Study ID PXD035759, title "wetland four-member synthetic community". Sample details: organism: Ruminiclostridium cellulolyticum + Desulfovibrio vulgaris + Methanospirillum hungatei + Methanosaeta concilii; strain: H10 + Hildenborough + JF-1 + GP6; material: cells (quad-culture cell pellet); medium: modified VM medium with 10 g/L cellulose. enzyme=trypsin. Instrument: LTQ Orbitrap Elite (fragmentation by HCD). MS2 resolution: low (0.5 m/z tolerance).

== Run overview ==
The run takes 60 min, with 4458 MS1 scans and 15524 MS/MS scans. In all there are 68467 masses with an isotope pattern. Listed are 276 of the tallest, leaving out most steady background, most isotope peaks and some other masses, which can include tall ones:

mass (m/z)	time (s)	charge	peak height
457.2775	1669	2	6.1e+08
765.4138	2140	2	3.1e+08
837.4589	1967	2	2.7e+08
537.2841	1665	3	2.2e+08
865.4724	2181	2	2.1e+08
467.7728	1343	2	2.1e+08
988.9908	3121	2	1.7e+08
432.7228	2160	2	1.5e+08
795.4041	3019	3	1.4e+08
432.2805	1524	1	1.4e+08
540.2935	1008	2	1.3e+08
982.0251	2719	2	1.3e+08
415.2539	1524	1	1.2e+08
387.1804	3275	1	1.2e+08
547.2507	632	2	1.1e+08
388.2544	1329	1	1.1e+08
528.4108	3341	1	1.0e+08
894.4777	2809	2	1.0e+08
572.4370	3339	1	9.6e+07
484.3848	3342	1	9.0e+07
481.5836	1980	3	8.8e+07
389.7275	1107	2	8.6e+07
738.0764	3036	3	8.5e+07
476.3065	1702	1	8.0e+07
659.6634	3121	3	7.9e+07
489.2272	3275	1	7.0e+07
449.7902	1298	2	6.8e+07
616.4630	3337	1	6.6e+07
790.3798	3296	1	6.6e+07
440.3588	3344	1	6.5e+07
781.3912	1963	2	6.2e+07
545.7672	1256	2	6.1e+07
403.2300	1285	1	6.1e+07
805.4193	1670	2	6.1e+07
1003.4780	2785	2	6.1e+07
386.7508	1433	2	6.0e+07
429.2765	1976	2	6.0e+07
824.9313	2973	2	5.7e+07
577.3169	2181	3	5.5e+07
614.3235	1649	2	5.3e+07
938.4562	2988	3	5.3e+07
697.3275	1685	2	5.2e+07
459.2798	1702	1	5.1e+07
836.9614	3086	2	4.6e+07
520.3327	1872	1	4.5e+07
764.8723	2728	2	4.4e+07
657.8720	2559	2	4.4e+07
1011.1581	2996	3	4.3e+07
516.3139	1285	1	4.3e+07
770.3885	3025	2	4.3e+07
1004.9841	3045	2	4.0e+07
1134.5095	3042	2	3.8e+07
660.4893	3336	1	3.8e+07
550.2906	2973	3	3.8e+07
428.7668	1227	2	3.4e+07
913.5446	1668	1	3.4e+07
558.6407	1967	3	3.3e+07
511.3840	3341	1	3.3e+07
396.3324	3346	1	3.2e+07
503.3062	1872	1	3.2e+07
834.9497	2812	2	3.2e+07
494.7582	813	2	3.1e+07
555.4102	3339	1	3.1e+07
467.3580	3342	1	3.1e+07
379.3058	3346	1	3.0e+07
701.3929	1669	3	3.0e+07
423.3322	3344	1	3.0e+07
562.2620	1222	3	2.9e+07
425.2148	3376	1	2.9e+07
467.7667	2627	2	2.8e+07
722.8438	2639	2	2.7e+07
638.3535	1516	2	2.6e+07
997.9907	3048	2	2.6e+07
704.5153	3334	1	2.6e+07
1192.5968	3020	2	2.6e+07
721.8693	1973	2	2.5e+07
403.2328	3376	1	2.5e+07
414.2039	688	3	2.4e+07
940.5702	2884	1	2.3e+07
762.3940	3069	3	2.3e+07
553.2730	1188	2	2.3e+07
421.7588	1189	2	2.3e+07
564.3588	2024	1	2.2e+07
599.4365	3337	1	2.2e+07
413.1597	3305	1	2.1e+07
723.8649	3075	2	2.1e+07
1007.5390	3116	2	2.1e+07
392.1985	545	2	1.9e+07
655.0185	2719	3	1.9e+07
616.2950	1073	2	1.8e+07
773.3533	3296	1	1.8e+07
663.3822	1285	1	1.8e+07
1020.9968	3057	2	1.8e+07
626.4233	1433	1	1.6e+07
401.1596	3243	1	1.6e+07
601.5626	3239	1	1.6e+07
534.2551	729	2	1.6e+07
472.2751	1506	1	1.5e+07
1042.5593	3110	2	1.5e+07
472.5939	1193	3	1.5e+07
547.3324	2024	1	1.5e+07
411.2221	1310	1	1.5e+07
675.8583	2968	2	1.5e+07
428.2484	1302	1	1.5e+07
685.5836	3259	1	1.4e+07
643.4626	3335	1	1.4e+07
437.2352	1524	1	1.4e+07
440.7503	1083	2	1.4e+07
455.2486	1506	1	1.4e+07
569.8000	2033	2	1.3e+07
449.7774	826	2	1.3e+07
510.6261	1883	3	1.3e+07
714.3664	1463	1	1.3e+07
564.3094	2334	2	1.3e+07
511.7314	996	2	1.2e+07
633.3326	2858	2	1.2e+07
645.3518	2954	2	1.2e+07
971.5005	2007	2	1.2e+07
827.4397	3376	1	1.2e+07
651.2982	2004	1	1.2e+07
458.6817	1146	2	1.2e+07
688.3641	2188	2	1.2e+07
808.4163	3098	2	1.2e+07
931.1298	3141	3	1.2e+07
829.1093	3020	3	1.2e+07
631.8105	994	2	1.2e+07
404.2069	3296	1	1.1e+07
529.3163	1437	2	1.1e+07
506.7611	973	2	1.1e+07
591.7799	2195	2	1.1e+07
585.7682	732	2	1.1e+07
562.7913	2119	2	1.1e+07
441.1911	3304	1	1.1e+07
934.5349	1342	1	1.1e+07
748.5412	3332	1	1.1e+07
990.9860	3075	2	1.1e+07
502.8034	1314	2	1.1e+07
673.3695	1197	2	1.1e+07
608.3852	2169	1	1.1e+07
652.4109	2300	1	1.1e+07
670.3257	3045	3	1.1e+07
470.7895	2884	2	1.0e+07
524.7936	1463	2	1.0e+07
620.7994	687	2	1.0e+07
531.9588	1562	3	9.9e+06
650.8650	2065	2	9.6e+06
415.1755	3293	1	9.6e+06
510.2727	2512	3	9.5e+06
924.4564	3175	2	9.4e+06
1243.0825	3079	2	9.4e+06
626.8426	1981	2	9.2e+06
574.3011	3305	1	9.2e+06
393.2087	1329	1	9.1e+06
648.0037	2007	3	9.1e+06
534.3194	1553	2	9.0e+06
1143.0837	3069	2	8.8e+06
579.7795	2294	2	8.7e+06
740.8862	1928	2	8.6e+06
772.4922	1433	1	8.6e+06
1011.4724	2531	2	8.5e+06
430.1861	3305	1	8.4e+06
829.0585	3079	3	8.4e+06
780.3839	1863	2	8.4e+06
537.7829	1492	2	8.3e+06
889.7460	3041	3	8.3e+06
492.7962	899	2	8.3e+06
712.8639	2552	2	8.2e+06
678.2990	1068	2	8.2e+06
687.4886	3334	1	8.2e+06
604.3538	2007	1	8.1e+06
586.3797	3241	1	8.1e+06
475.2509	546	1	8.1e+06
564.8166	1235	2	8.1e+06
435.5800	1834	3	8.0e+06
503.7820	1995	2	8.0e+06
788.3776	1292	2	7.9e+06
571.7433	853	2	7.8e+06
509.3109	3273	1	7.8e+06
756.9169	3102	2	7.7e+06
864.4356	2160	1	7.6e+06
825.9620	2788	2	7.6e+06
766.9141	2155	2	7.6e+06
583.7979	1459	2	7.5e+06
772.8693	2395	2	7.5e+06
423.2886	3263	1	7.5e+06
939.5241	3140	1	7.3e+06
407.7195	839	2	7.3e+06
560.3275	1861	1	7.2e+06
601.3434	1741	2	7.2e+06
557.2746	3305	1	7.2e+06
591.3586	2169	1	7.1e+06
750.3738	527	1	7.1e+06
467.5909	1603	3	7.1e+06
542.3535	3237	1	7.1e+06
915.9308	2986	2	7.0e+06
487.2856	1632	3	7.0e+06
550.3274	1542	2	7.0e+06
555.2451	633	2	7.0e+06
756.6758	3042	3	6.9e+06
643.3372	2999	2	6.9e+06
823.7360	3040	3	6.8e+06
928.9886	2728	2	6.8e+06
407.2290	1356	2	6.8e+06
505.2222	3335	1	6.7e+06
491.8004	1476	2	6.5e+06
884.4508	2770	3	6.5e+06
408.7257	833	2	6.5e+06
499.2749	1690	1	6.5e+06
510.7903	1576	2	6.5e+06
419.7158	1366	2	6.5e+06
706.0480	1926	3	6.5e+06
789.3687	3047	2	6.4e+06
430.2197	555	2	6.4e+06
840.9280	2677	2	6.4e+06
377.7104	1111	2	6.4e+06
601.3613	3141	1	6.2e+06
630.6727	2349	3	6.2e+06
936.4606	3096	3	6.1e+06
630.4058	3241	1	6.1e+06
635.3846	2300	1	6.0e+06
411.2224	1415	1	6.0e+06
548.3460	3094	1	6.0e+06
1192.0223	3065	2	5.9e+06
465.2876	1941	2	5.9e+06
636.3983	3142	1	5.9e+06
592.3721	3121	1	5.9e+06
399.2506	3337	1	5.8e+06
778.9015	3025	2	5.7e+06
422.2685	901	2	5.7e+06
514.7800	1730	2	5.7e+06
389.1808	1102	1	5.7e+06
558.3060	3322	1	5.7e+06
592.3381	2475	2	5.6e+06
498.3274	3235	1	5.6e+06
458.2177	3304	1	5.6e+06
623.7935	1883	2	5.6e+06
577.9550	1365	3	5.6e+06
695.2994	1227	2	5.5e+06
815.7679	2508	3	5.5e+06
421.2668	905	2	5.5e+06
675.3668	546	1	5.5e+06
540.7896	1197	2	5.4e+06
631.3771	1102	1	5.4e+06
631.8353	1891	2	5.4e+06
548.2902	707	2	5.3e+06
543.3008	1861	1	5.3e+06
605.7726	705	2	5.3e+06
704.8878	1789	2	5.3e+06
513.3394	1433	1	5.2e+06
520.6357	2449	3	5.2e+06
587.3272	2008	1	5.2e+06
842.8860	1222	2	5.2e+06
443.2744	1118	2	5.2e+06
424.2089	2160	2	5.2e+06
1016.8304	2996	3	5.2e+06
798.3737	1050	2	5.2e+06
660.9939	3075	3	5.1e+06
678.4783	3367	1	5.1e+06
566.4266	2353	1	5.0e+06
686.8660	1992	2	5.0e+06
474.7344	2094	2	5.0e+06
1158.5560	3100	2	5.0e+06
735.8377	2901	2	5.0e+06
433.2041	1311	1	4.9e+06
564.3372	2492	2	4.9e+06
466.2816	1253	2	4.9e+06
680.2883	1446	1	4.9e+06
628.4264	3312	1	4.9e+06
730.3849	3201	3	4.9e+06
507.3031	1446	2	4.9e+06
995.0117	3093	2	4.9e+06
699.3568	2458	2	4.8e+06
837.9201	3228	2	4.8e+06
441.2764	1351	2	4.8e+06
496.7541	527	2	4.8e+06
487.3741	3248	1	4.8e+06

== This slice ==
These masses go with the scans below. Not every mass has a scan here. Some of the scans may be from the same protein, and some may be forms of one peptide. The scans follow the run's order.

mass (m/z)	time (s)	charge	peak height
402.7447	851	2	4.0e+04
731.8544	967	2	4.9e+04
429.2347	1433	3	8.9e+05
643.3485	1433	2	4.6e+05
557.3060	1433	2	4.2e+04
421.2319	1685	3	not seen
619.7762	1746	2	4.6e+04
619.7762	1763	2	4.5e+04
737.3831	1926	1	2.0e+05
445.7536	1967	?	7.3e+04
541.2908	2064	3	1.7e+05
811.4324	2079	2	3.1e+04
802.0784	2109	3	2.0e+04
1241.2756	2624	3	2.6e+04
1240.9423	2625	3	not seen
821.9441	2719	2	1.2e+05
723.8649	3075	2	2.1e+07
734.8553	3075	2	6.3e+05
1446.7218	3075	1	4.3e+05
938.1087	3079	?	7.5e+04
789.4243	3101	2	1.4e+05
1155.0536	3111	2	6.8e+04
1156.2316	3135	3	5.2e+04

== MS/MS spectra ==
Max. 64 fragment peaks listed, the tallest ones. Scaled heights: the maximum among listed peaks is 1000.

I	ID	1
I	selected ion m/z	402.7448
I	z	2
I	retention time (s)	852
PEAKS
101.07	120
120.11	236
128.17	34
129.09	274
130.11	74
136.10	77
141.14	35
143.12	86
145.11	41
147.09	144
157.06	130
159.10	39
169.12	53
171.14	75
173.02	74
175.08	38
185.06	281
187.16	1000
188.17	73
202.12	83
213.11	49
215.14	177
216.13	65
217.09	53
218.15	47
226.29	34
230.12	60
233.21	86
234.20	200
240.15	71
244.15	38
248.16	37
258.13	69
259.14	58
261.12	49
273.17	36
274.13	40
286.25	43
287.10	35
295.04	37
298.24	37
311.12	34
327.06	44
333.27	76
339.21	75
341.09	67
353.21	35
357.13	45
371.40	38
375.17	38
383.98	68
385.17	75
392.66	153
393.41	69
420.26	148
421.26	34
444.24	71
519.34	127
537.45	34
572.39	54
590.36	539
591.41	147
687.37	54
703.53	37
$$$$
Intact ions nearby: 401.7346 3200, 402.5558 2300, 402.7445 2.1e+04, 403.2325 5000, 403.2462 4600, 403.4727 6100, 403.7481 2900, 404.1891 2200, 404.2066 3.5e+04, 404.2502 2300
Fragment assignments: 147.09 (y1 +K); 234.20 (y2 +S); 333.27 (y3 +V); 420.26 (y4 +S); 519.34 (y5 +V); 590.36 (y6 +A); 703.53 (y7 +L); 215.14 (b2 +TL); 286.25 (b3 +A); 385.17 (b4 +V); 129.09 (y1-H2O); 572.39 (y6-H2O); 187.16 (a2); 258.13 (a3); 421.26 (y4 iso1); 591.41 (y6 iso1)
Potential peptides:
- TLAVSVSK	very strong
From: Uncharacterized protein (Ccel_3465, B8I290)

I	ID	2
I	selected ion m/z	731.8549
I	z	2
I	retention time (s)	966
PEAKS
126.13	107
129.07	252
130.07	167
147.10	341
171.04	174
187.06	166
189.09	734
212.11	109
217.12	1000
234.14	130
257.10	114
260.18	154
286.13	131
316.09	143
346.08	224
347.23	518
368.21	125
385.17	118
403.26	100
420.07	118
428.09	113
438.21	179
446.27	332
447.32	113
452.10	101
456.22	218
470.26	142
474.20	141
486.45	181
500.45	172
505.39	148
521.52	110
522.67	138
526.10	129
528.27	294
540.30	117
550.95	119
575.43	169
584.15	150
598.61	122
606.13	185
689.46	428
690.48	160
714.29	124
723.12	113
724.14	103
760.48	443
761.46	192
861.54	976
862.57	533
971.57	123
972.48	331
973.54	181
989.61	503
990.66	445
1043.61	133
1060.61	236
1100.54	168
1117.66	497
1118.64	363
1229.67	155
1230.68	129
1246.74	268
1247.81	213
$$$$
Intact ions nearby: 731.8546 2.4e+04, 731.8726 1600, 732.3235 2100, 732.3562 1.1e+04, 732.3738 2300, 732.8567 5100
Fragment assignments: 147.10 (y1 +K); 260.18 (y2 +I); 347.23 (y3 +S); 446.27 (y4 +V); 575.43 (y5 +E); 689.46 (y6 +N); 760.48 (y7 +A); 861.54 (y8 +T); 989.61 (y9 +Q); 1060.61 (y10 +A); 1117.66 (y11 +G); 1246.74 (y12 +E); 217.12 (b2 +SE); 346.08 (b3 +E); 403.26 (b4 +G); 474.20 (b5 +A); 129.07 (y1-H2O); 971.57 (y9-H2O); 1043.61 (y10-NH3); 1229.67 (y12-NH3); 385.17 (b4-H2O); 456.22 (b5-H2O); 189.09 (a2); 723.12 (precursor-H2O^2); 447.32 (y4 iso1); 690.48 (y6 iso1); 761.46 (y7 iso1); 862.57 (y8 iso1); 1118.64 (y11 iso1); 1230.68 (y12-NH3 iso1); 1247.81 (y12 iso1)
Potential peptides:
- SEEGAQTANEVSIK	very strong
From: Methyl-accepting chemotaxis sensory transducer (Ccel_0496, B8I6I6)

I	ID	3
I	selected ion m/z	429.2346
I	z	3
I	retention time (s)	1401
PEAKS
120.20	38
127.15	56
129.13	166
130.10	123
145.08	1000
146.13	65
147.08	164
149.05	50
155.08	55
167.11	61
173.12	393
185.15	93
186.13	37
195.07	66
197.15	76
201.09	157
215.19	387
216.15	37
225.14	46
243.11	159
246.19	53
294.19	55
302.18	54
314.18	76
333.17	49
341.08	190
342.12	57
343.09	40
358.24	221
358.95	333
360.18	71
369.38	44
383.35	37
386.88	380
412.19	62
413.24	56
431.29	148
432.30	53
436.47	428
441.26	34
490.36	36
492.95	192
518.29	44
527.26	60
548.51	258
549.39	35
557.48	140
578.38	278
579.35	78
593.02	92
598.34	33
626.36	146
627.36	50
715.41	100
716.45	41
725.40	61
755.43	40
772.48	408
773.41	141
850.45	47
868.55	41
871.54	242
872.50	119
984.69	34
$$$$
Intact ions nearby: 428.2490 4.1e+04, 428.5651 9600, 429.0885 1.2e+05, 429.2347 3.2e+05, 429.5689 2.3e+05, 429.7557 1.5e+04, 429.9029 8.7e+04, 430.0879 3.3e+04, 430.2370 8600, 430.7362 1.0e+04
Fragment assignments: 147.08 (y1 +K); 246.19 (y2 +V); 431.29 (y4 +AN); 578.38 (y5 +F); 715.41 (y6 +H); 358.24 (y6^2); 772.48 (y7 +G); 386.88 (y7^2); 871.54 (y8 +V); 436.47 (y8^2); 984.69 (y9 +I); 492.95 (y9^2); 557.48 (y10^2 +E); 593.02 (y11^2 +A); 173.12 (b2 +TA); 302.18 (b3 +E); 129.13 (y1-H2O); 755.43 (y7-NH3); 548.51 (y10-H2O^2); 155.08 (b2-H2O); 145.08 (a2); 120.20 (immonium F); 432.30 (y4 iso1); 579.35 (y5 iso1); 716.45 (y6 iso1); 773.41 (y7 iso1); 872.50 (y8 iso1)
Potential peptides:
- TAEIVGHFANVK	very strong
From: Methyl-accepting chemotaxis sensory transducer (Ccel_0496, B8I6I6)

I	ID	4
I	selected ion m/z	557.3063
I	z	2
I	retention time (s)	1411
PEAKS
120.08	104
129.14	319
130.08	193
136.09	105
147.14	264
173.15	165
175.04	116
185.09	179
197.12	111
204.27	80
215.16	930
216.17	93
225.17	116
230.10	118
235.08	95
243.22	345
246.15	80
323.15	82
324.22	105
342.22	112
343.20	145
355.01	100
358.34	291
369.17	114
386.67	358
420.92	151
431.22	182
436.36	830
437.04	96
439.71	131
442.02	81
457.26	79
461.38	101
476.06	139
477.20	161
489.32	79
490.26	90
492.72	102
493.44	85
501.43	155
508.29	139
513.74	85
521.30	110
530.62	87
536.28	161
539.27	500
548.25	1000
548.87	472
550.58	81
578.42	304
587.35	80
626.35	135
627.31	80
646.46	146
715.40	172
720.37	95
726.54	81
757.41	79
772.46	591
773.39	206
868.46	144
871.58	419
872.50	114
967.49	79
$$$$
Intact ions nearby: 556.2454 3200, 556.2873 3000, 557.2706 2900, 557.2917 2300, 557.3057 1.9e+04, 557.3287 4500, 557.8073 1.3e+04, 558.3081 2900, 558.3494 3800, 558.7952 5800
Relative to scan 3, the neutral mass is about 172.08 Da lighter. The two peak together, so the shorter may have broken off the longer in the ion source. Shared peaks include that scan's y4, y5, y6, y6^2, y7, y7^2, y8 and y8^2.
Fragment assignments: 147.14 (y1 +K); 246.15 (y2 +V); 431.22 (y4 +AN); 578.42 (y5 +F); 715.40 (y6 +H); 358.34 (y6^2); 772.46 (y7 +G); 386.67 (y7^2); 871.58 (y8 +V); 436.36 (y8^2); 243.22 (b2 +EI); 342.22 (b3 +V); 536.28 (b5 +GH); 868.46 (b8 +FAN); 967.49 (b9 +V); 129.14 (y1-H2O); 343.20 (y3-NH3); 225.17 (b2-H2O); 324.22 (b3-H2O); 215.16 (a2); 508.29 (a5); 548.25 (precursor-H2O^2); 120.08 (immonium F); 773.39 (y7 iso1); 872.50 (y8 iso1)
Potential peptides:
- EIVGHFANVK	very strong
From: Methyl-accepting chemotaxis sensory transducer (Ccel_0496, B8I6I6)

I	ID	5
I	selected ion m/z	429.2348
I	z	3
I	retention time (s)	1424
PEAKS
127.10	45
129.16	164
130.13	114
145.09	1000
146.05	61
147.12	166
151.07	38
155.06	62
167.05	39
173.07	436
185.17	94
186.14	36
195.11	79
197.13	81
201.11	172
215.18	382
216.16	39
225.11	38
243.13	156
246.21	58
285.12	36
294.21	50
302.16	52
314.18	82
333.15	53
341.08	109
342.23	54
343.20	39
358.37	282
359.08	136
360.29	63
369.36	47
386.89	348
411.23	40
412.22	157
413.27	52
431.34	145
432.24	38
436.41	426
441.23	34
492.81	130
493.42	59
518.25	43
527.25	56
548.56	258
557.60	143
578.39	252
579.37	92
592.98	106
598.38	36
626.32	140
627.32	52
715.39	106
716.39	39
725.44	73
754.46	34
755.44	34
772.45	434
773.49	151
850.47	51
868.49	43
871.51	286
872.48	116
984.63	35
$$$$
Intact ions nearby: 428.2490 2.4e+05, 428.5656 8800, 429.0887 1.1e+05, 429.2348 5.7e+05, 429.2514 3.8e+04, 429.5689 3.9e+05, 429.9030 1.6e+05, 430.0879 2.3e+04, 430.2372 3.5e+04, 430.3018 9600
Same precursor as scan 3 and at about the same time. The peaks in common include scan 3's y7, y7^2, y8, y8^2, y9, y9^2, y10^2 and y11^2.
Fragment assignments: 147.12 (y1 +K); 246.21 (y2 +V); 431.34 (y4 +AN); 578.39 (y5 +F); 715.39 (y6 +H); 358.37 (y6^2); 772.45 (y7 +G); 386.89 (y7^2); 871.51 (y8 +V); 436.41 (y8^2); 984.63 (y9 +I); 492.81 (y9^2); 557.60 (y10^2 +E); 592.98 (y11^2 +A); 173.07 (b2 +TA); 302.16 (b3 +E); 129.16 (y1-H2O); 548.56 (y10-H2O^2); 155.06 (b2-H2O); 145.09 (a2); 432.24 (y4 iso1); 579.37 (y5 iso1); 716.39 (y6 iso1); 773.49 (y7 iso1); 872.48 (y8 iso1)
Potential peptides:
- TAEIVGHFANVK	very strong
From: Methyl-accepting chemotaxis sensory transducer (Ccel_0496, B8I6I6)

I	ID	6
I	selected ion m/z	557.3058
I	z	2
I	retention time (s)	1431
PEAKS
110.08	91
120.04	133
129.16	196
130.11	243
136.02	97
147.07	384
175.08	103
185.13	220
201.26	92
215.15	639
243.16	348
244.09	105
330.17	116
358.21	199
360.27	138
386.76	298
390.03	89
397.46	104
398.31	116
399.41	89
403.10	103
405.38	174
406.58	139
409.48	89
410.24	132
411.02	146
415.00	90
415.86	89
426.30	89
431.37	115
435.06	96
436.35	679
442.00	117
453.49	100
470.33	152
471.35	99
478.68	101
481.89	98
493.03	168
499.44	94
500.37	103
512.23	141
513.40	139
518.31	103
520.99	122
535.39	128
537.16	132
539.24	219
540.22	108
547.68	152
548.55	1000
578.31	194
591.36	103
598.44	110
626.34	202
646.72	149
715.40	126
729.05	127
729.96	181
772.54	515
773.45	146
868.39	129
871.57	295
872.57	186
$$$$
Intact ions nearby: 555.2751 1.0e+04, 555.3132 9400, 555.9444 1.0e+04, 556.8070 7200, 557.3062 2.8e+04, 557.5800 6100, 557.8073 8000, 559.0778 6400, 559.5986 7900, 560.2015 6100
Same precursor as scan 4 and at about the same time. Shared peaks include that scan's y1, y4, y5, y6, y7, y7^2, y8 and y8^2.
Fragment assignments: 147.07 (y1 +K); 360.27 (y3 +NV); 431.37 (y4 +A); 578.31 (y5 +F); 715.40 (y6 +H); 772.54 (y7 +G); 386.76 (y7^2); 871.57 (y8 +V); 436.35 (y8^2); 493.03 (y9^2 +I); 243.16 (b2 +EI); 868.39 (b8); 129.16 (y1-H2O); 130.11 (y1-NH3); 518.31 (b5-H2O); 215.15 (a2); 548.55 (precursor-H2O^2); 110.08 (immonium H); 120.04 (immonium F); 773.45 (y7 iso1); 872.57 (y8 iso1)
Potential peptides:
- EIVGHFANVK	very strong
From: Methyl-accepting chemotaxis sensory transducer (Ccel_0496, B8I6I6)

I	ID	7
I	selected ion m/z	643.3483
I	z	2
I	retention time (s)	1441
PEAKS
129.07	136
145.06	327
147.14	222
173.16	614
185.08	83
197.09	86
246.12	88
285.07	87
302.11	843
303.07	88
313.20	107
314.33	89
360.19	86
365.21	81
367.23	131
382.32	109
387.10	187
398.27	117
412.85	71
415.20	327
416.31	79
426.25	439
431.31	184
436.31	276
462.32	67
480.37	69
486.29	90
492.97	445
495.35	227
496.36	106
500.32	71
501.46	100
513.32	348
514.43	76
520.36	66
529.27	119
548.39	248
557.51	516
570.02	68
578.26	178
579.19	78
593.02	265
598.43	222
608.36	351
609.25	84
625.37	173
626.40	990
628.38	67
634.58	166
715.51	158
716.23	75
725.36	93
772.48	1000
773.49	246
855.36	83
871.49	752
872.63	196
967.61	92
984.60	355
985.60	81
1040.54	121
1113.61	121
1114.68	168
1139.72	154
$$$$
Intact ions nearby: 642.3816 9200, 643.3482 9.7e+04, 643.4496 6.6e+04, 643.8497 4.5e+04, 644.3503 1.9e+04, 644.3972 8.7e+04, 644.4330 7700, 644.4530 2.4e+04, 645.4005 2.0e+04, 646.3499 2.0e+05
The same neutral mass as scan 3, at another charge. Recurring here: scan 3's y6, y7, y8, y8^2, y9, y9^2, y10^2 and y11^2.
Fragment assignments: 147.14 (y1 +K); 246.12 (y2 +V); 360.19 (y3 +N); 431.31 (y4 +A); 578.26 (y5 +F); 715.51 (y6 +H); 772.48 (y7 +G); 871.49 (y8 +V); 436.31 (y8^2); 984.60 (y9 +I); 492.97 (y9^2); 1113.61 (y10 +E); 557.51 (y10^2); 593.02 (y11^2 +A); 173.16 (b2 +TA); 302.11 (b3 +E); 415.20 (b4 +I); 855.36 (b8); 1040.54 (b10 +AN); 1139.72 (b11 +V); 129.07 (y1-H2O); 967.61 (y9-NH3); 145.06 (a2); 486.29 (a5); 634.58 (precursor-H2O^2); 416.31 (b4 iso1); 579.19 (y5 iso1); 773.49 (y7 iso1); 872.63 (y8 iso1); 985.60 (y9 iso1)
Potential peptides:
- TAEIVGHFANVK	very strong
From: Methyl-accepting chemotaxis sensory transducer (Ccel_0496, B8I6I6)

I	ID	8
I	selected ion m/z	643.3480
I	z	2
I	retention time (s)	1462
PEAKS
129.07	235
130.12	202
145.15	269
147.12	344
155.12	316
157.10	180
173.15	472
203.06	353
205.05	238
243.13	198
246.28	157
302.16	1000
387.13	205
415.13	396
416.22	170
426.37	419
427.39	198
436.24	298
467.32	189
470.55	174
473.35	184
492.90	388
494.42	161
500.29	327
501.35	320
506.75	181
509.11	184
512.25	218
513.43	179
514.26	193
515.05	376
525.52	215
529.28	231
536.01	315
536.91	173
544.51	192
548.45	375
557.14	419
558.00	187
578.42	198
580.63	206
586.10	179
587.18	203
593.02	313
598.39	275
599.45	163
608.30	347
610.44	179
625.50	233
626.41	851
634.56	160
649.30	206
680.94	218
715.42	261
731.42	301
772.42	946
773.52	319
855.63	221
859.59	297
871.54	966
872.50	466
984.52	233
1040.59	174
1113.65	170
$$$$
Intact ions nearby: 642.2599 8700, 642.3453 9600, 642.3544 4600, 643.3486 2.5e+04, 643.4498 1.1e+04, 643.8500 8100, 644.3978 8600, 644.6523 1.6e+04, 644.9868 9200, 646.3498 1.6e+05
Same neutral mass as scan 3, at another charge. Recurring here: that scan's y5, y6, y7, y8, y8^2, y9, y9^2 and y11^2.
Fragment assignments: 147.12 (y1 +K); 246.28 (y2 +V); 578.42 (y5 +FAN); 715.42 (y6 +H); 772.42 (y7 +G); 871.54 (y8 +V); 436.24 (y8^2); 984.52 (y9 +I); 492.90 (y9^2); 1113.65 (y10 +E); 593.02 (y11^2 +A); 173.15 (b2 +TA); 302.16 (b3 +E); 415.13 (b4 +I); 514.26 (b5 +V); 1040.59 (b10); 129.07 (y1-H2O); 155.12 (b2-H2O); 145.15 (a2); 634.56 (precursor-H2O^2); 773.52 (y7 iso1); 872.50 (y8 iso1)
Potential peptides:
- TAEIVGHFANVK	very strong
From: Methyl-accepting chemotaxis sensory transducer (Ccel_0496, B8I6I6)

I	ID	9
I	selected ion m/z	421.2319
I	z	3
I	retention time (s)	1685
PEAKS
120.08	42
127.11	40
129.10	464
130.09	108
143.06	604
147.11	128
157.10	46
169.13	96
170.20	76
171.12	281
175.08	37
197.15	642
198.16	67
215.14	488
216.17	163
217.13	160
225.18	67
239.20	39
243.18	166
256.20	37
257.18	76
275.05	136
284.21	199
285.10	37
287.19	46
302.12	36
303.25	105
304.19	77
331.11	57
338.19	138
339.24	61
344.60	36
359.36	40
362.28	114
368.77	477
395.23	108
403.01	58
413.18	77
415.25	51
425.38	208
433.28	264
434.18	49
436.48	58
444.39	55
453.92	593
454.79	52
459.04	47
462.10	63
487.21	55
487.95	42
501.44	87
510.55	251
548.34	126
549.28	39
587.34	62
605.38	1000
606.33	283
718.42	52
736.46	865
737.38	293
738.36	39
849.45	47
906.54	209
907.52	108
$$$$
Fragment assignments: 147.11 (y1 +K); 362.28 (y3 +SK); 433.28 (y4 +A); 548.34 (y5 +D); 605.38 (y6 +G); 303.25 (y6^2); 736.46 (y7 +M); 368.77 (y7^2); 849.45 (y8 +L); 425.38 (y8^2); 284.21 (y8^3); 906.54 (y9 +G); 453.92 (y9^2); 510.55 (y10^2 +L); 243.18 (b2 +EI); 413.18 (b4 +LG); 129.10 (y1-H2O); 587.34 (y6-H2O); 718.42 (y7-H2O); 501.44 (y10-H2O^2); 225.18 (b2-H2O); 338.19 (b3-H2O); 395.23 (b4-H2O); 215.14 (a2); 434.18 (y4 iso1); 606.33 (y6 iso1); 737.38 (y7 iso1); 907.52 (y9 iso1)
Potential peptides:
- EILGLMGDASKK	very strong
From: Methyl-accepting chemotaxis sensory transducer (Ccel_0496, B8I6I6)

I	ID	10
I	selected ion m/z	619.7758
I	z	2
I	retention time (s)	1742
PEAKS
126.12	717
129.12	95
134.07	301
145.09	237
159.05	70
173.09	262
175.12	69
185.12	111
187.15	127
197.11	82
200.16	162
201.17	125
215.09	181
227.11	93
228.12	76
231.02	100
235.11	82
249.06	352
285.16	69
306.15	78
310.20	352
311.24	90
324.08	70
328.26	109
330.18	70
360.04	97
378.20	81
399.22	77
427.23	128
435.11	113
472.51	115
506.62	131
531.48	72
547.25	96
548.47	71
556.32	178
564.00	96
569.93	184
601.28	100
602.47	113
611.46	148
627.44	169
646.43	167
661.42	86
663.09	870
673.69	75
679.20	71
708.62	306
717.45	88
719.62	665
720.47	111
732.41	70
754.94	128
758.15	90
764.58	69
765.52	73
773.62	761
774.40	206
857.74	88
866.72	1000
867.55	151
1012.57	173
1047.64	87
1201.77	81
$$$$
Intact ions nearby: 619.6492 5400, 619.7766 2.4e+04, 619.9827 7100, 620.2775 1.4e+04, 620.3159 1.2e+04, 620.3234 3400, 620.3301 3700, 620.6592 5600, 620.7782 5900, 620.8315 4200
Fragment assignments: 134.07 (y1 +D); 249.06 (y2 +D); 378.20 (y3 +E); 215.09 (b2 +IT); 328.26 (b3 +I); 427.23 (b4 +V); 661.42 (b6 +SM[Oxidation]); 732.41 (b7 +A); 231.02 (y2-H2O); 360.04 (y3-H2O); 197.11 (b2-H2O); 310.20 (b3-H2O); 187.15 (a2); 399.22 (a4)
Potential peptides:
- ITIVSM[Oxidation]AEEDD	strong
From: Uncharacterized protein (Ccel_3465, B8I290)

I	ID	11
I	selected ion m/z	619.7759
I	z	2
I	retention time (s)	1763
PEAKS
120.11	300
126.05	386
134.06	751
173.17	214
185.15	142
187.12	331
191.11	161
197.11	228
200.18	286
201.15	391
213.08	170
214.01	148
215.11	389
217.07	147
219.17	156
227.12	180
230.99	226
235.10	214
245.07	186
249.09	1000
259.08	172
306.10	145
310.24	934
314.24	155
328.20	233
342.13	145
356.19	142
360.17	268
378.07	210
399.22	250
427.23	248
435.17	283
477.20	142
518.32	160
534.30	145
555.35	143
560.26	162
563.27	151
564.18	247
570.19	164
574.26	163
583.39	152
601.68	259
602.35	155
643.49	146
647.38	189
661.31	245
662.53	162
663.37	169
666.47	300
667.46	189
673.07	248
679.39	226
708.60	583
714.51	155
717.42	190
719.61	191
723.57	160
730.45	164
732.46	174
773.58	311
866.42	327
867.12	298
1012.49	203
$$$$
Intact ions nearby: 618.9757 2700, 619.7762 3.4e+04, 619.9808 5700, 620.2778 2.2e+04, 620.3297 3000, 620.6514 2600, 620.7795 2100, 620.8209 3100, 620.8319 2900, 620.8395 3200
The same precursor as scan 10 and at about the same time. Shared peaks include that scan's b2, b3, b4, b6, b7, y1, y2 and y3.
Fragment assignments: 134.06 (y1 +D); 249.09 (y2 +D); 378.07 (y3 +E); 215.11 (b2 +IT); 328.20 (b3 +I); 427.23 (b4 +V); 661.31 (b6 +SM[Oxidation]); 732.46 (b7 +A); 197.11 (b2-H2O); 310.24 (b3-H2O); 187.12 (a2); 399.22 (a4)
Potential peptides:
- ITIVSM[Oxidation]AEEDD	very strong
From: Uncharacterized protein (Ccel_3465, B8I290)

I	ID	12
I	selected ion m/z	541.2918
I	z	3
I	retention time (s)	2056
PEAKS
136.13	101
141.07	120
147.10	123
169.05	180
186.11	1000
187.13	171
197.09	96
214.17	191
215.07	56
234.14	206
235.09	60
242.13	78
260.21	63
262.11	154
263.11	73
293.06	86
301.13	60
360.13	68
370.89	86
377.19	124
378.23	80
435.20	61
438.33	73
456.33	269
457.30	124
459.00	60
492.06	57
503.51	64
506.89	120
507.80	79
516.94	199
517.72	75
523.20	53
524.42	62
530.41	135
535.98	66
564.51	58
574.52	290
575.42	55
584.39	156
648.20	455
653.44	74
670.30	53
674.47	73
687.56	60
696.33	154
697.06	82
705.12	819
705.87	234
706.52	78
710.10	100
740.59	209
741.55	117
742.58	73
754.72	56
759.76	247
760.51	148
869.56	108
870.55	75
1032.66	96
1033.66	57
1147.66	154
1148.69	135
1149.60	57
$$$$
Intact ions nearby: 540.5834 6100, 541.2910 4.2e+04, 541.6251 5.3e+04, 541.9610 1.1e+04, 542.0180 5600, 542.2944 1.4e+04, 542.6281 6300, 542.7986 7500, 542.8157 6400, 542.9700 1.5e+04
Fragment assignments: 147.10 (y1 +K); 260.21 (y2 +L); 456.33 (y4 +PV); 584.39 (y5 +K); 740.59 (y7 +GV); 370.89 (y7^2); 869.56 (y8 +E); 435.20 (y8^2); 1032.66 (y9 +Y); 516.94 (y9^2); 1147.66 (y10 +D); 574.52 (y10^2); 648.20 (y11^2 +F); 705.12 (y12^2 +N); 754.72 (y13^2 +V); 214.17 (b2 +NV); 438.33 (y4-H2O); 197.09 (b2-NH3); 186.11 (a2); 377.19 (b6^2 or y10-H2O^3); 136.13 (immonium Y); 741.55 (y7 iso1); 870.55 (y8 iso1); 1033.66 (y9 iso1); 1148.69 (y10 iso1)
Potential peptides:
- NVNFDYEGVKPVLK	very strong
From: ABC transporter related (Ccel_1769, B8I2X7)

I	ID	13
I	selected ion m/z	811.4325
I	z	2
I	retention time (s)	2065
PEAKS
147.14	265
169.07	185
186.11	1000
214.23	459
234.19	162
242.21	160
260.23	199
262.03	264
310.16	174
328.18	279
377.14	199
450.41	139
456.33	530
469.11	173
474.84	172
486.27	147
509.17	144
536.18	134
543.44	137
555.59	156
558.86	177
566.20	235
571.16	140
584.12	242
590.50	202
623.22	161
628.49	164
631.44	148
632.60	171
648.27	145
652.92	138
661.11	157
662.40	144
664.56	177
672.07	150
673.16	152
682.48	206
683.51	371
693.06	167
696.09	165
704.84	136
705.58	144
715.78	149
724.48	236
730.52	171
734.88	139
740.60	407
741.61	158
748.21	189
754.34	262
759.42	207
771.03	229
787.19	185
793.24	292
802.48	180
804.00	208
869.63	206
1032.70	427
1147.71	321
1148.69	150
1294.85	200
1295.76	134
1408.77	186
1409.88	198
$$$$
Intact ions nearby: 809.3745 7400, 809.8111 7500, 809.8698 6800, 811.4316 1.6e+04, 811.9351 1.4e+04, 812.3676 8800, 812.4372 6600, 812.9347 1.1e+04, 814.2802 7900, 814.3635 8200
The same neutral mass as scan 12, in a different charge state and at about the same time. The peaks in common include scan 12's b2, y1, y2, y4, y7, y8, y9 and y10.
Fragment assignments: 147.14 (y1 +K); 260.23 (y2 +L); 456.33 (y4 +PV); 683.51 (y6 +VK); 740.60 (y7 +G); 869.63 (y8 +E); 1032.70 (y9 +Y); 1147.71 (y10 +D); 1294.85 (y11 +F); 1408.77 (y12 +N); 214.23 (b2 +NV); 328.18 (b3 +N); 242.21 (y2-H2O); 310.16 (b3-H2O); 186.11 (a2); 802.48 (precursor-H2O^2); 741.61 (y7 iso1); 1148.69 (y10 iso1); 1295.76 (y11 iso1); 1409.88 (y12 iso1)
Potential peptides:
- NVNFDYEGVKPVLK	very strong
From: ABC transporter related (Ccel_1769, B8I2X7)

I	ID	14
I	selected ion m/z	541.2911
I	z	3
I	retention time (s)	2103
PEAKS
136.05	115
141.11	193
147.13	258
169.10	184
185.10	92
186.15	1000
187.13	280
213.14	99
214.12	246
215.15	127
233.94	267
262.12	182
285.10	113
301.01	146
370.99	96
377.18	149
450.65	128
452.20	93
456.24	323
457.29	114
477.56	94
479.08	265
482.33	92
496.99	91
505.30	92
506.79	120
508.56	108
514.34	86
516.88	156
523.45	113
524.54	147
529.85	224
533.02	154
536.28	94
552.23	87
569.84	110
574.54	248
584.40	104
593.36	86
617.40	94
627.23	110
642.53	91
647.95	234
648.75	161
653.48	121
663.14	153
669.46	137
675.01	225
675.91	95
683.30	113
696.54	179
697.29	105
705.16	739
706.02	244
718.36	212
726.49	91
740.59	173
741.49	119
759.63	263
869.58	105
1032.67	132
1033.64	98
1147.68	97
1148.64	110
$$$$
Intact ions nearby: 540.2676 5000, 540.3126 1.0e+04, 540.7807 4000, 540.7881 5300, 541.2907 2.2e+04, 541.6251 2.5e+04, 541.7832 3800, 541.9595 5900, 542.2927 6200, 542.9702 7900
The same neutral mass as scan 13, at another charge. The peaks in common include scan 13's b2, y1, y4, y6, y7, y8, y9 and y10.
Fragment assignments: 147.13 (y1 +K); 456.24 (y4 +PVL); 584.40 (y5 +K); 683.30 (y6 +V); 740.59 (y7 +G); 370.99 (y7^2); 869.58 (y8 +E); 1032.67 (y9 +Y); 516.88 (y9^2); 1147.68 (y10 +D); 574.54 (y10^2); 647.95 (y11^2 +F); 705.16 (y12^2 +N); 214.12 (b2 +NV); 186.15 (a2); 136.05 (immonium Y); 457.29 (y4 iso1); 1033.64 (y9 iso1)
Potential peptides:
- NVNFDYEGVKPVLK	very strong
From: ABC transporter related (Ccel_1769, B8I2X7)

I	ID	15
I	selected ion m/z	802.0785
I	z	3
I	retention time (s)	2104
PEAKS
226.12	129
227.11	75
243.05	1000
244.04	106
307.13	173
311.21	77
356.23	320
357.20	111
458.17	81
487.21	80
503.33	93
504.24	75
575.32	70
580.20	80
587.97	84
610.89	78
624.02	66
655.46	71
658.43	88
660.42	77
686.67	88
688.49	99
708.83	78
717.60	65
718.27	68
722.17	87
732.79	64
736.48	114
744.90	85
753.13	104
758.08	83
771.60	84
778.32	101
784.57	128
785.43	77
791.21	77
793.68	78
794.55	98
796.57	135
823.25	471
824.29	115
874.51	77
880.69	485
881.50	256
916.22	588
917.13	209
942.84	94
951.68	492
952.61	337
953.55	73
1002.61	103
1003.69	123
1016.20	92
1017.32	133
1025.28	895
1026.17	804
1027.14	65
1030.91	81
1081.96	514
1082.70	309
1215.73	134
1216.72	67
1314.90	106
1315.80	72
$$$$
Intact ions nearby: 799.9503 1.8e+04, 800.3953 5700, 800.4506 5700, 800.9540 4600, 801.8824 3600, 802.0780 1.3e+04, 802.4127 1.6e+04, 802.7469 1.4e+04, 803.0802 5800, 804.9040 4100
Fragment assignments: 688.49 (y6); 874.51 (y8 +AD); 1002.61 (y9 +Q); 1215.73 (y11 +NV); 1314.90 (y12 +V); 794.55 (y15^2 +SSV); 823.25 (y16^2 +G); 880.69 (y17^2 +N[Deamidated]); 951.68 (y19^2 +AA); 1025.28 (y20^2 +F); 1081.96 (y21^2 +I); 243.05 (b2 +NQ); 356.23 (b3 +I); 503.33 (b4 +F); 1016.20 (y20-H2O^2); 226.12 (b2-NH3); 916.22 (y18^2 or b18^2); 357.20 (b3 iso1); 1216.72 (y11 iso1); 1315.80 (y12 iso1)
Potential peptides:
- NQIFAAN[Deamidated]GSSVVNVQADNTGRLK	weak
- NQIFAANGSSVVNVQ[Deamidated]ADNTGRLK	very weak
- NQIFAANGSSVVN[Deamidated]VQADNTGRLK	very weak
From: DUF6385 domain-containing protein (Ccel_3404, B8I1Q7)

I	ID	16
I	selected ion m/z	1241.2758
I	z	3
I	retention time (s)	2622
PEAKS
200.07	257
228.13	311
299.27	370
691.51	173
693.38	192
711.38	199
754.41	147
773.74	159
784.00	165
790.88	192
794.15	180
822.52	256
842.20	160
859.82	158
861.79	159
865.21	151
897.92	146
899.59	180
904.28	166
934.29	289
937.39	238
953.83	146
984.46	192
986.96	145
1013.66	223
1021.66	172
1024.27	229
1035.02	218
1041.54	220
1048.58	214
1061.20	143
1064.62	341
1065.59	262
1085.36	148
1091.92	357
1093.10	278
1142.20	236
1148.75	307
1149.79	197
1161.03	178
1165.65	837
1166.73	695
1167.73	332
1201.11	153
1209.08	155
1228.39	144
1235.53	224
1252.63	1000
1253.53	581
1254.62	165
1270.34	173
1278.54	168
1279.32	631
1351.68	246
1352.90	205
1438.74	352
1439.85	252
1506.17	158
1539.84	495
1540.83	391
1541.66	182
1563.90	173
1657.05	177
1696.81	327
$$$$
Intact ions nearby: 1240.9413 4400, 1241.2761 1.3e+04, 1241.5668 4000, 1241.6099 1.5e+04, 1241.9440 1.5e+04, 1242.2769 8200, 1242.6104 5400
Fragment assignments: 693.38 (y6); 822.52 (y7 +E); 1165.65 (y10 +PDM); 1252.63 (y11 +S); 1351.68 (y12 +V); 1438.74 (y13 +S); 1539.84 (y14 +T); 228.13 (b2 +NI); 299.27 (b3 +A); 1064.62 (b10); 1563.90 (b15); 1013.66 (b19^2); 1091.92 (b21^2 +GV); 1142.20 (b22^2 +T); 1278.54 (y24^2 or b25^2); 1065.59 (b10 iso1); 1166.73 (y10 iso1); 1253.53 (y11 iso1); 1439.85 (y13 iso1); 1540.83 (y14 iso1)
Potential peptides:
- NIAIGKNPQQTPVSDIM[Oxidation]TTGVTSVSPDMEMSQVTK as its M+1 isotope	weak
- NIAIGKNPQ[Deamidated]QTPVSDIM[Oxidation]TTGVTSVSPDMEMSQVTK	very weak
- NIAIGKNPQQ[Deamidated]TPVSDIM[Oxidation]TTGVTSVSPDMEMSQVTK	very weak
From: Putative signal transduction protein with CBS domains (Ccel_1780, B8I2Y8)

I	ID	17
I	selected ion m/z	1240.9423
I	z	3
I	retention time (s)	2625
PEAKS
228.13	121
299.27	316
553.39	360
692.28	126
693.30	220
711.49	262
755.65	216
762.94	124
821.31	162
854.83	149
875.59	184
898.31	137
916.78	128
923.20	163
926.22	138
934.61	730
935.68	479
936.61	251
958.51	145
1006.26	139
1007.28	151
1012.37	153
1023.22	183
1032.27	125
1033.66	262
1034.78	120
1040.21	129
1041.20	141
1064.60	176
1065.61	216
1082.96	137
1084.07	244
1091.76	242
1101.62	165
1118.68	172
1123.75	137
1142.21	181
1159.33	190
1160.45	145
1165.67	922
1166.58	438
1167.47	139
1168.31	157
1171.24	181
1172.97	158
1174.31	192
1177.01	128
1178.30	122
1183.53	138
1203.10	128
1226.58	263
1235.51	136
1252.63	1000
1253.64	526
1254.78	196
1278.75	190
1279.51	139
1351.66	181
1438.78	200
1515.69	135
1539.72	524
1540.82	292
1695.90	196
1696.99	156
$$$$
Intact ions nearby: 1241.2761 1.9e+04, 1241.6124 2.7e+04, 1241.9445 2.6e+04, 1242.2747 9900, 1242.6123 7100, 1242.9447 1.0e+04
Fragment assignments: 693.30 (y6); 1252.63 (y11); 1351.66 (y12 +V); 1438.78 (y13 +S); 1539.72 (y14 +T); 1695.90 (y16 +GV); 1023.22 (y19^2 +M[Oxidation]TT); 1203.10 (y34^3); 228.13 (b2 +NI); 299.27 (b3 +A); 711.49 (b7); 1064.60 (b10 +PQQ); 1091.76 (b21^2); 1142.21 (b22^2 +T); 1165.67 (b11 or y10); 1278.75 (b25^2 or y24^2); 1253.64 (y11 iso1); 1540.82 (y14 iso1); 1696.99 (y16 iso1)
Potential peptides:
- NIAIGKNPQQTPVSDIM[Oxidation]TTGVTSVSPDMEMSQVTK	strong
From: Putative signal transduction protein with CBS domains (Ccel_1780, B8I2Y8)

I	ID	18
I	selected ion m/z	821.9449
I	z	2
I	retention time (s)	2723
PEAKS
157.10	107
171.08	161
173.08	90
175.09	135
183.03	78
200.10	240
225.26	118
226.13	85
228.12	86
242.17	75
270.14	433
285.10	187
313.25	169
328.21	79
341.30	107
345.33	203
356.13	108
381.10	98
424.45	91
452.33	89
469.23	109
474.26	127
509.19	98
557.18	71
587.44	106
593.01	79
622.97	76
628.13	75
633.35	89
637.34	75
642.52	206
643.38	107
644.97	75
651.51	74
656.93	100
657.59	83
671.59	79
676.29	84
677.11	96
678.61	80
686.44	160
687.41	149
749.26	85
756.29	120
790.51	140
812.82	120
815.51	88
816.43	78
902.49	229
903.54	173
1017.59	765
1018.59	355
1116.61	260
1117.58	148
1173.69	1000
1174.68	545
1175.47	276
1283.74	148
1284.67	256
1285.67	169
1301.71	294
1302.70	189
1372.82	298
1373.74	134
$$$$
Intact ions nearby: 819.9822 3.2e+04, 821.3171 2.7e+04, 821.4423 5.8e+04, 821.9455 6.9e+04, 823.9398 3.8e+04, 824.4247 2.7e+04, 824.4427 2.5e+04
Fragment assignments: none
Potential peptides: no confident match

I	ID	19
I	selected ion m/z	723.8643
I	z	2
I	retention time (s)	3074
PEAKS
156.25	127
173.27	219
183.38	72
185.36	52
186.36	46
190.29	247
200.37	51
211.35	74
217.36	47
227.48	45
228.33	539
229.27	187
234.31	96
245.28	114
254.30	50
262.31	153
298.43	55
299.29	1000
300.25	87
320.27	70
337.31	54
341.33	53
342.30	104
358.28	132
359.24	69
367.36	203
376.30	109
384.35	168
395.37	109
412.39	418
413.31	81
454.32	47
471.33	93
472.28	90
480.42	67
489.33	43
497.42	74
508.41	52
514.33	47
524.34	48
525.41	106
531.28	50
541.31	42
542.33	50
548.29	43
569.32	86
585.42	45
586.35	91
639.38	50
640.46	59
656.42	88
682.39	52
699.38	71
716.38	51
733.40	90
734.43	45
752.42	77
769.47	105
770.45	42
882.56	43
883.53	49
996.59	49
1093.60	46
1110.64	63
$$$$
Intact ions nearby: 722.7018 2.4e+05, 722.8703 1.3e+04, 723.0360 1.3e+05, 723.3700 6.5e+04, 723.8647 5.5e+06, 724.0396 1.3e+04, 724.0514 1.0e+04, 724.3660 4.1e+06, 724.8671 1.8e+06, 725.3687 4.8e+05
Fragment assignments: 190.29 (y2 +NG); 337.31 (y3 +F); 228.33 (b2 +LN); 299.29 (b3 +A); 412.39 (b4 +L); 525.41 (b5 +I); 640.46 (b6 +D); 769.47 (b7 +E); 882.56 (b8 +L); 996.59 (b9 +N); 1110.64 (b10 +N); 320.27 (y3-NH3); 548.29 (y5-NH3); 211.35 (b2-NH3); 395.37 (b4-NH3); 508.41 (b5-NH3); 752.42 (b7-NH3); 1093.60 (b10-NH3); 200.37 (a2); 384.35 (a4); 497.42 (a5); 413.31 (b4 iso1); 770.45 (b7 iso1)
Potential peptides:
- LNALIDELNNFNG	very strong
From: Methyl-accepting chemotaxis sensory transducer (Ccel_2886, B8I880)

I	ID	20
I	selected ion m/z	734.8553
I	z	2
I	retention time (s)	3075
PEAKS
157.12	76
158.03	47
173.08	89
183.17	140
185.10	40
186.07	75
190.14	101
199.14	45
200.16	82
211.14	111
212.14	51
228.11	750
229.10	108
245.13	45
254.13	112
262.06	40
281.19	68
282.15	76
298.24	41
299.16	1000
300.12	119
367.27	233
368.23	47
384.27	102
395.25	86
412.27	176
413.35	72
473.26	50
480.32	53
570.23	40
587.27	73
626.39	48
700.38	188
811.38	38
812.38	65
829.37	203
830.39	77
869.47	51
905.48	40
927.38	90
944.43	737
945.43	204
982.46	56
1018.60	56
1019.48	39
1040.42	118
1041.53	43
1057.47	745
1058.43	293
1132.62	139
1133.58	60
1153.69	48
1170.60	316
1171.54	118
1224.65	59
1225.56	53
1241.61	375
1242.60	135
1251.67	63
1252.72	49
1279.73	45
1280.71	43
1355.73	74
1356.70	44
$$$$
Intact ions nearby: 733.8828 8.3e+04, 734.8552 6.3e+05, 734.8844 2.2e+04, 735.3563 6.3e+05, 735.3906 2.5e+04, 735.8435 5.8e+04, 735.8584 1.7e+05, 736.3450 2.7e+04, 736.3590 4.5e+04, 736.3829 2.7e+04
Fragment assignments: none
Potential peptides: no peptide assigned

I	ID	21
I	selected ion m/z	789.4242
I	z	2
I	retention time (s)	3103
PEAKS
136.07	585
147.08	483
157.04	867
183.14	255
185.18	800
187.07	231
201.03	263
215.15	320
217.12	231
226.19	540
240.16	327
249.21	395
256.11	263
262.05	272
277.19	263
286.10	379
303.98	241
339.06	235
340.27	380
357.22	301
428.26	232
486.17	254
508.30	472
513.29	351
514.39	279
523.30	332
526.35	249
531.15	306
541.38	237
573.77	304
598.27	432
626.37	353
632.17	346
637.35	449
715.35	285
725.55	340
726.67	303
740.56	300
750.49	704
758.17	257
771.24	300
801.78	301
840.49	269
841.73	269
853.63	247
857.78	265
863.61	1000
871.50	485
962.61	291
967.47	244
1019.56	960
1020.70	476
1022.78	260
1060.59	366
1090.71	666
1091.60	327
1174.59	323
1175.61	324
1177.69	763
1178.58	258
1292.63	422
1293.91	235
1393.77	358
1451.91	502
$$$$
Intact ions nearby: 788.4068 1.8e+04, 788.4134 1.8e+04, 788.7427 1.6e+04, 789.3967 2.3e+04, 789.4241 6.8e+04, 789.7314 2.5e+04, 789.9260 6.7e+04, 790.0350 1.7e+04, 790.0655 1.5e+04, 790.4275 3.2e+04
Fragment assignments: 147.08 (y1 +K); 262.05 (y2 +D); 508.30 (y4 +FV); 637.35 (y5 +E); 750.49 (y6 +L); 863.61 (y7 +L); 962.61 (y8 +V); 1019.56 (y9 +G); 1090.71 (y10 +A); 1177.69 (y11 +S); 1292.63 (y12 +D); 1393.77 (y13 +T); 185.18 (b2 +AL); 286.10 (b3 +T); 715.35 (b8); 541.38 (b6-H2O); 157.04 (a2); 1020.70 (y9 iso1); 1091.60 (y10 iso1); 1178.58 (y11 iso1)
Potential peptides:
- ALTDSAGVLLEFVDK	very strong
From: Methyl-accepting chemotaxis sensory transducer (Ccel_0496, B8I6I6)

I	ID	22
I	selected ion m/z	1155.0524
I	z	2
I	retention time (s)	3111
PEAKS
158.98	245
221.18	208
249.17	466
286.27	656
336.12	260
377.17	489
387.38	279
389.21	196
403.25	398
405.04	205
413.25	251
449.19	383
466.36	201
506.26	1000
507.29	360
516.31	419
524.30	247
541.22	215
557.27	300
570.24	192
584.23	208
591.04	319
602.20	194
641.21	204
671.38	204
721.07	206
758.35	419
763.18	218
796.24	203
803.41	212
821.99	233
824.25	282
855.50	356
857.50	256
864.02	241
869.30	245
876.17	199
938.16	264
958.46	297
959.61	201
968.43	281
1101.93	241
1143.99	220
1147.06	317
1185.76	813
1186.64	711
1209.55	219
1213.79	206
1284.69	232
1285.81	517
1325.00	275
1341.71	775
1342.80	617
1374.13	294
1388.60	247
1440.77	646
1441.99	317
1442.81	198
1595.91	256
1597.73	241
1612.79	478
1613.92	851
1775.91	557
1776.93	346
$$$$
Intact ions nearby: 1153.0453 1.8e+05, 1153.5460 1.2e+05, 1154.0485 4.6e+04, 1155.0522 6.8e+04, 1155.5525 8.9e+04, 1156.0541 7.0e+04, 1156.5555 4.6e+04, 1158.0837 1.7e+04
Fragment assignments: 377.17 (y3 +TEK); 524.30 (y4 +F); 671.38 (y5 +F); 758.35 (y6 +S); 958.46 (y8 +AE); 1185.76 (y10 +IN); 1284.69 (y11 +V); 1341.71 (y12 +G); 1440.77 (y13 +V); 721.07 (y13^2); 1612.79 (y15 +GD); 1775.91 (y16 +Y); 286.27 (b3 +IGD); 387.38 (b4 +T); 869.30 (b8); 968.43 (b9 +V); 516.31 (b5-H2O); 506.26 (a5 or y4-H2O); 959.61 (y8 iso1); 1186.64 (y10 iso1); 1342.80 (y12 iso1); 1776.93 (y16 iso1)
Potential peptides:
- IGDTFYGDVGVINAESFFTEK	very strong
From: NADH dehydrogenase (Ubiquinone) 24 kDa subunit (Ccel_2301, B8I4Y4)

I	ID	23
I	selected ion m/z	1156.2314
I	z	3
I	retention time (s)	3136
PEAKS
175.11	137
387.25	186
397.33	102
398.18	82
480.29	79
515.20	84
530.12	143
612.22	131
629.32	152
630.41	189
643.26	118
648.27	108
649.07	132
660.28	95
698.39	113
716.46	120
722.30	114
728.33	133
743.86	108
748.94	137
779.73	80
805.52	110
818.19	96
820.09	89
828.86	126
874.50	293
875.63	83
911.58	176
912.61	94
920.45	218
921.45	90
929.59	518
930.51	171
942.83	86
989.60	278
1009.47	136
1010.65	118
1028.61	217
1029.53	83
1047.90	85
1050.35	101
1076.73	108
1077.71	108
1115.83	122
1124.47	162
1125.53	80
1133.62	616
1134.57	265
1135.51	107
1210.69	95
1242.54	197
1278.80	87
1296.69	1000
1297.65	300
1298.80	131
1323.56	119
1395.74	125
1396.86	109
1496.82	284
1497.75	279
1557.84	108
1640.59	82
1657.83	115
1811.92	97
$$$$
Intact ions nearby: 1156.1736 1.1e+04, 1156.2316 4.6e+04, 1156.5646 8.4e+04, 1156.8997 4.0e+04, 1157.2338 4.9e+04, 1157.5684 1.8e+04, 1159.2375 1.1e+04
Fragment assignments: 175.11 (y1 +R); 629.32 (y5); 716.46 (y6 +S); 874.50 (y8 +GT); 989.60 (y9 +D); 1076.73 (y10 +S); 1133.62 (y11 +G); 1296.69 (y12 +Y); 649.07 (y12^2); 1395.74 (y13 +V); 1496.82 (y14 +T); 748.94 (y14^2); 805.52 (y15^2 +I); 648.27 (b7); 1028.61 (b11); 1242.54 (b13 +DV); 743.86 (b15^2 +DE); 1557.84 (b16 +A); 828.86 (b17^2 +V); 630.41 (b7-H2O); 911.58 (b10-H2O); 820.09 (b17-H2O^2); 920.45 (b19-H2O^2); 387.25 (b4 or y3); 698.39 (y13^2 or y6-H2O); 929.59 (b19^2 or b10); 875.63 (y8 iso1); 912.61 (b10-H2O iso1); 1029.53 (b11 iso1); 1134.57 (y11 iso1); 1297.65 (y12 iso1); 1396.86 (y13 iso1); 1497.75 (y14 iso1)
Potential peptides:
- VATDSSSPLAVDVDEAVNSITVYGSDGTSNQVLR	very strong
From: DUF6385 domain-containing protein (Ccel_3404, B8I1Q7)

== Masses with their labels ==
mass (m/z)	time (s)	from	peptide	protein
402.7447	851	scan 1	TLAVSVSK	Uncharacterized protein (B8I290)
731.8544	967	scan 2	SEEGAQTANEVSIK	Methyl-accepting chemotaxis sensory transducer (B8I6I6)
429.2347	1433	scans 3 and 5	TAEIVGHFANVK	Methyl-accepting chemotaxis sensory transducer (B8I6I6)
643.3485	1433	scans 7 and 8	TAEIVGHFANVK	Methyl-accepting chemotaxis sensory transducer (B8I6I6)
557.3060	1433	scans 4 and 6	EIVGHFANVK	Methyl-accepting chemotaxis sensory transducer (B8I6I6)
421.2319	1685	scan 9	EILGLMGDASKK	Methyl-accepting chemotaxis sensory transducer (B8I6I6)
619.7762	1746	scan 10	ITIVSM[Oxidation]AEEDD	Uncharacterized protein (B8I290)
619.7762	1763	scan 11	ITIVSM[Oxidation]AEEDD	Uncharacterized protein (B8I290)
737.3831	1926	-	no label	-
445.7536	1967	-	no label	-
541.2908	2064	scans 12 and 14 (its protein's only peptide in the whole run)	NVNFDYEGVKPVLK	ABC transporter related (B8I2X7) (rests on one peptide)
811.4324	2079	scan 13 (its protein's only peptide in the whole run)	NVNFDYEGVKPVLK	ABC transporter related (B8I2X7) (rests on one peptide)
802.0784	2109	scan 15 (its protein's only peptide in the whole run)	NQIFAAN[Deamidated]GSSVVNVQADNTGRLK (site uncertain)	DUF6385 domain-containing protein (B8I1Q7) (rests on one peptide)
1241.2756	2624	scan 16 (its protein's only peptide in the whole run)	NIAIGKNPQQTPVSDIM[Oxidation]TTGVTSVSPDMEMSQVTK as its M+1 isotope (uncertain)	Putative signal transduction protein with CBS domains (B8I2Y8) (rests on one peptide)
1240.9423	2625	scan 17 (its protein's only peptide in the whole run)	NIAIGKNPQQTPVSDIM[Oxidation]TTGVTSVSPDMEMSQVTK	Putative signal transduction protein with CBS domains (B8I2Y8) (rests on one peptide)
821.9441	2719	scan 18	no label	-
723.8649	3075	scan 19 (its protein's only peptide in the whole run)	LNALIDELNNFNG	Methyl-accepting chemotaxis sensory transducer (B8I880) (rests on one peptide)
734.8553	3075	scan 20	no label	-
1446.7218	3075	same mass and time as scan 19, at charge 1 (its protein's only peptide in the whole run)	LNALIDELNNFNG	Methyl-accepting chemotaxis sensory transducer (B8I880) (rests on one peptide)
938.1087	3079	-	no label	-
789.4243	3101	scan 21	ALTDSAGVLLEFVDK	Methyl-accepting chemotaxis sensory transducer (B8I6I6)
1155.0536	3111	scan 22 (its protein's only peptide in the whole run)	IGDTFYGDVGVINAESFFTEK	NADH dehydrogenase (Ubiquinone) 24 kDa subunit (B8I4Y4) (rests on one peptide)
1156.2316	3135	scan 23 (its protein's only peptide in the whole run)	VATDSSSPLAVDVDEAVNSITVYGSDGTSNQVLR	DUF6385 domain-containing protein (B8I1Q7) (rests on one peptide)

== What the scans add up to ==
- Scans 1, 10 and 11: 2 peptides of Uncharacterized protein (Ccel_3465, B8I290). These scans cover residues 77-87 and 96-103 of its 141 residues.
- Scans 2, 3, 4, 5, 6, 7, 8, 9 and 21: 5 peptides of Methyl-accepting chemotaxis sensory transducer (Ccel_0496, B8I6I6). These scans cover residues 105-116, 177-190, 298-312 and 381-392 of its 414 residues.
- Scans 15 and 23: 2 peptides of DUF6385 domain-containing protein (Ccel_3404, B8I1Q7). These scans cover residues 16-72 of its 534 residues.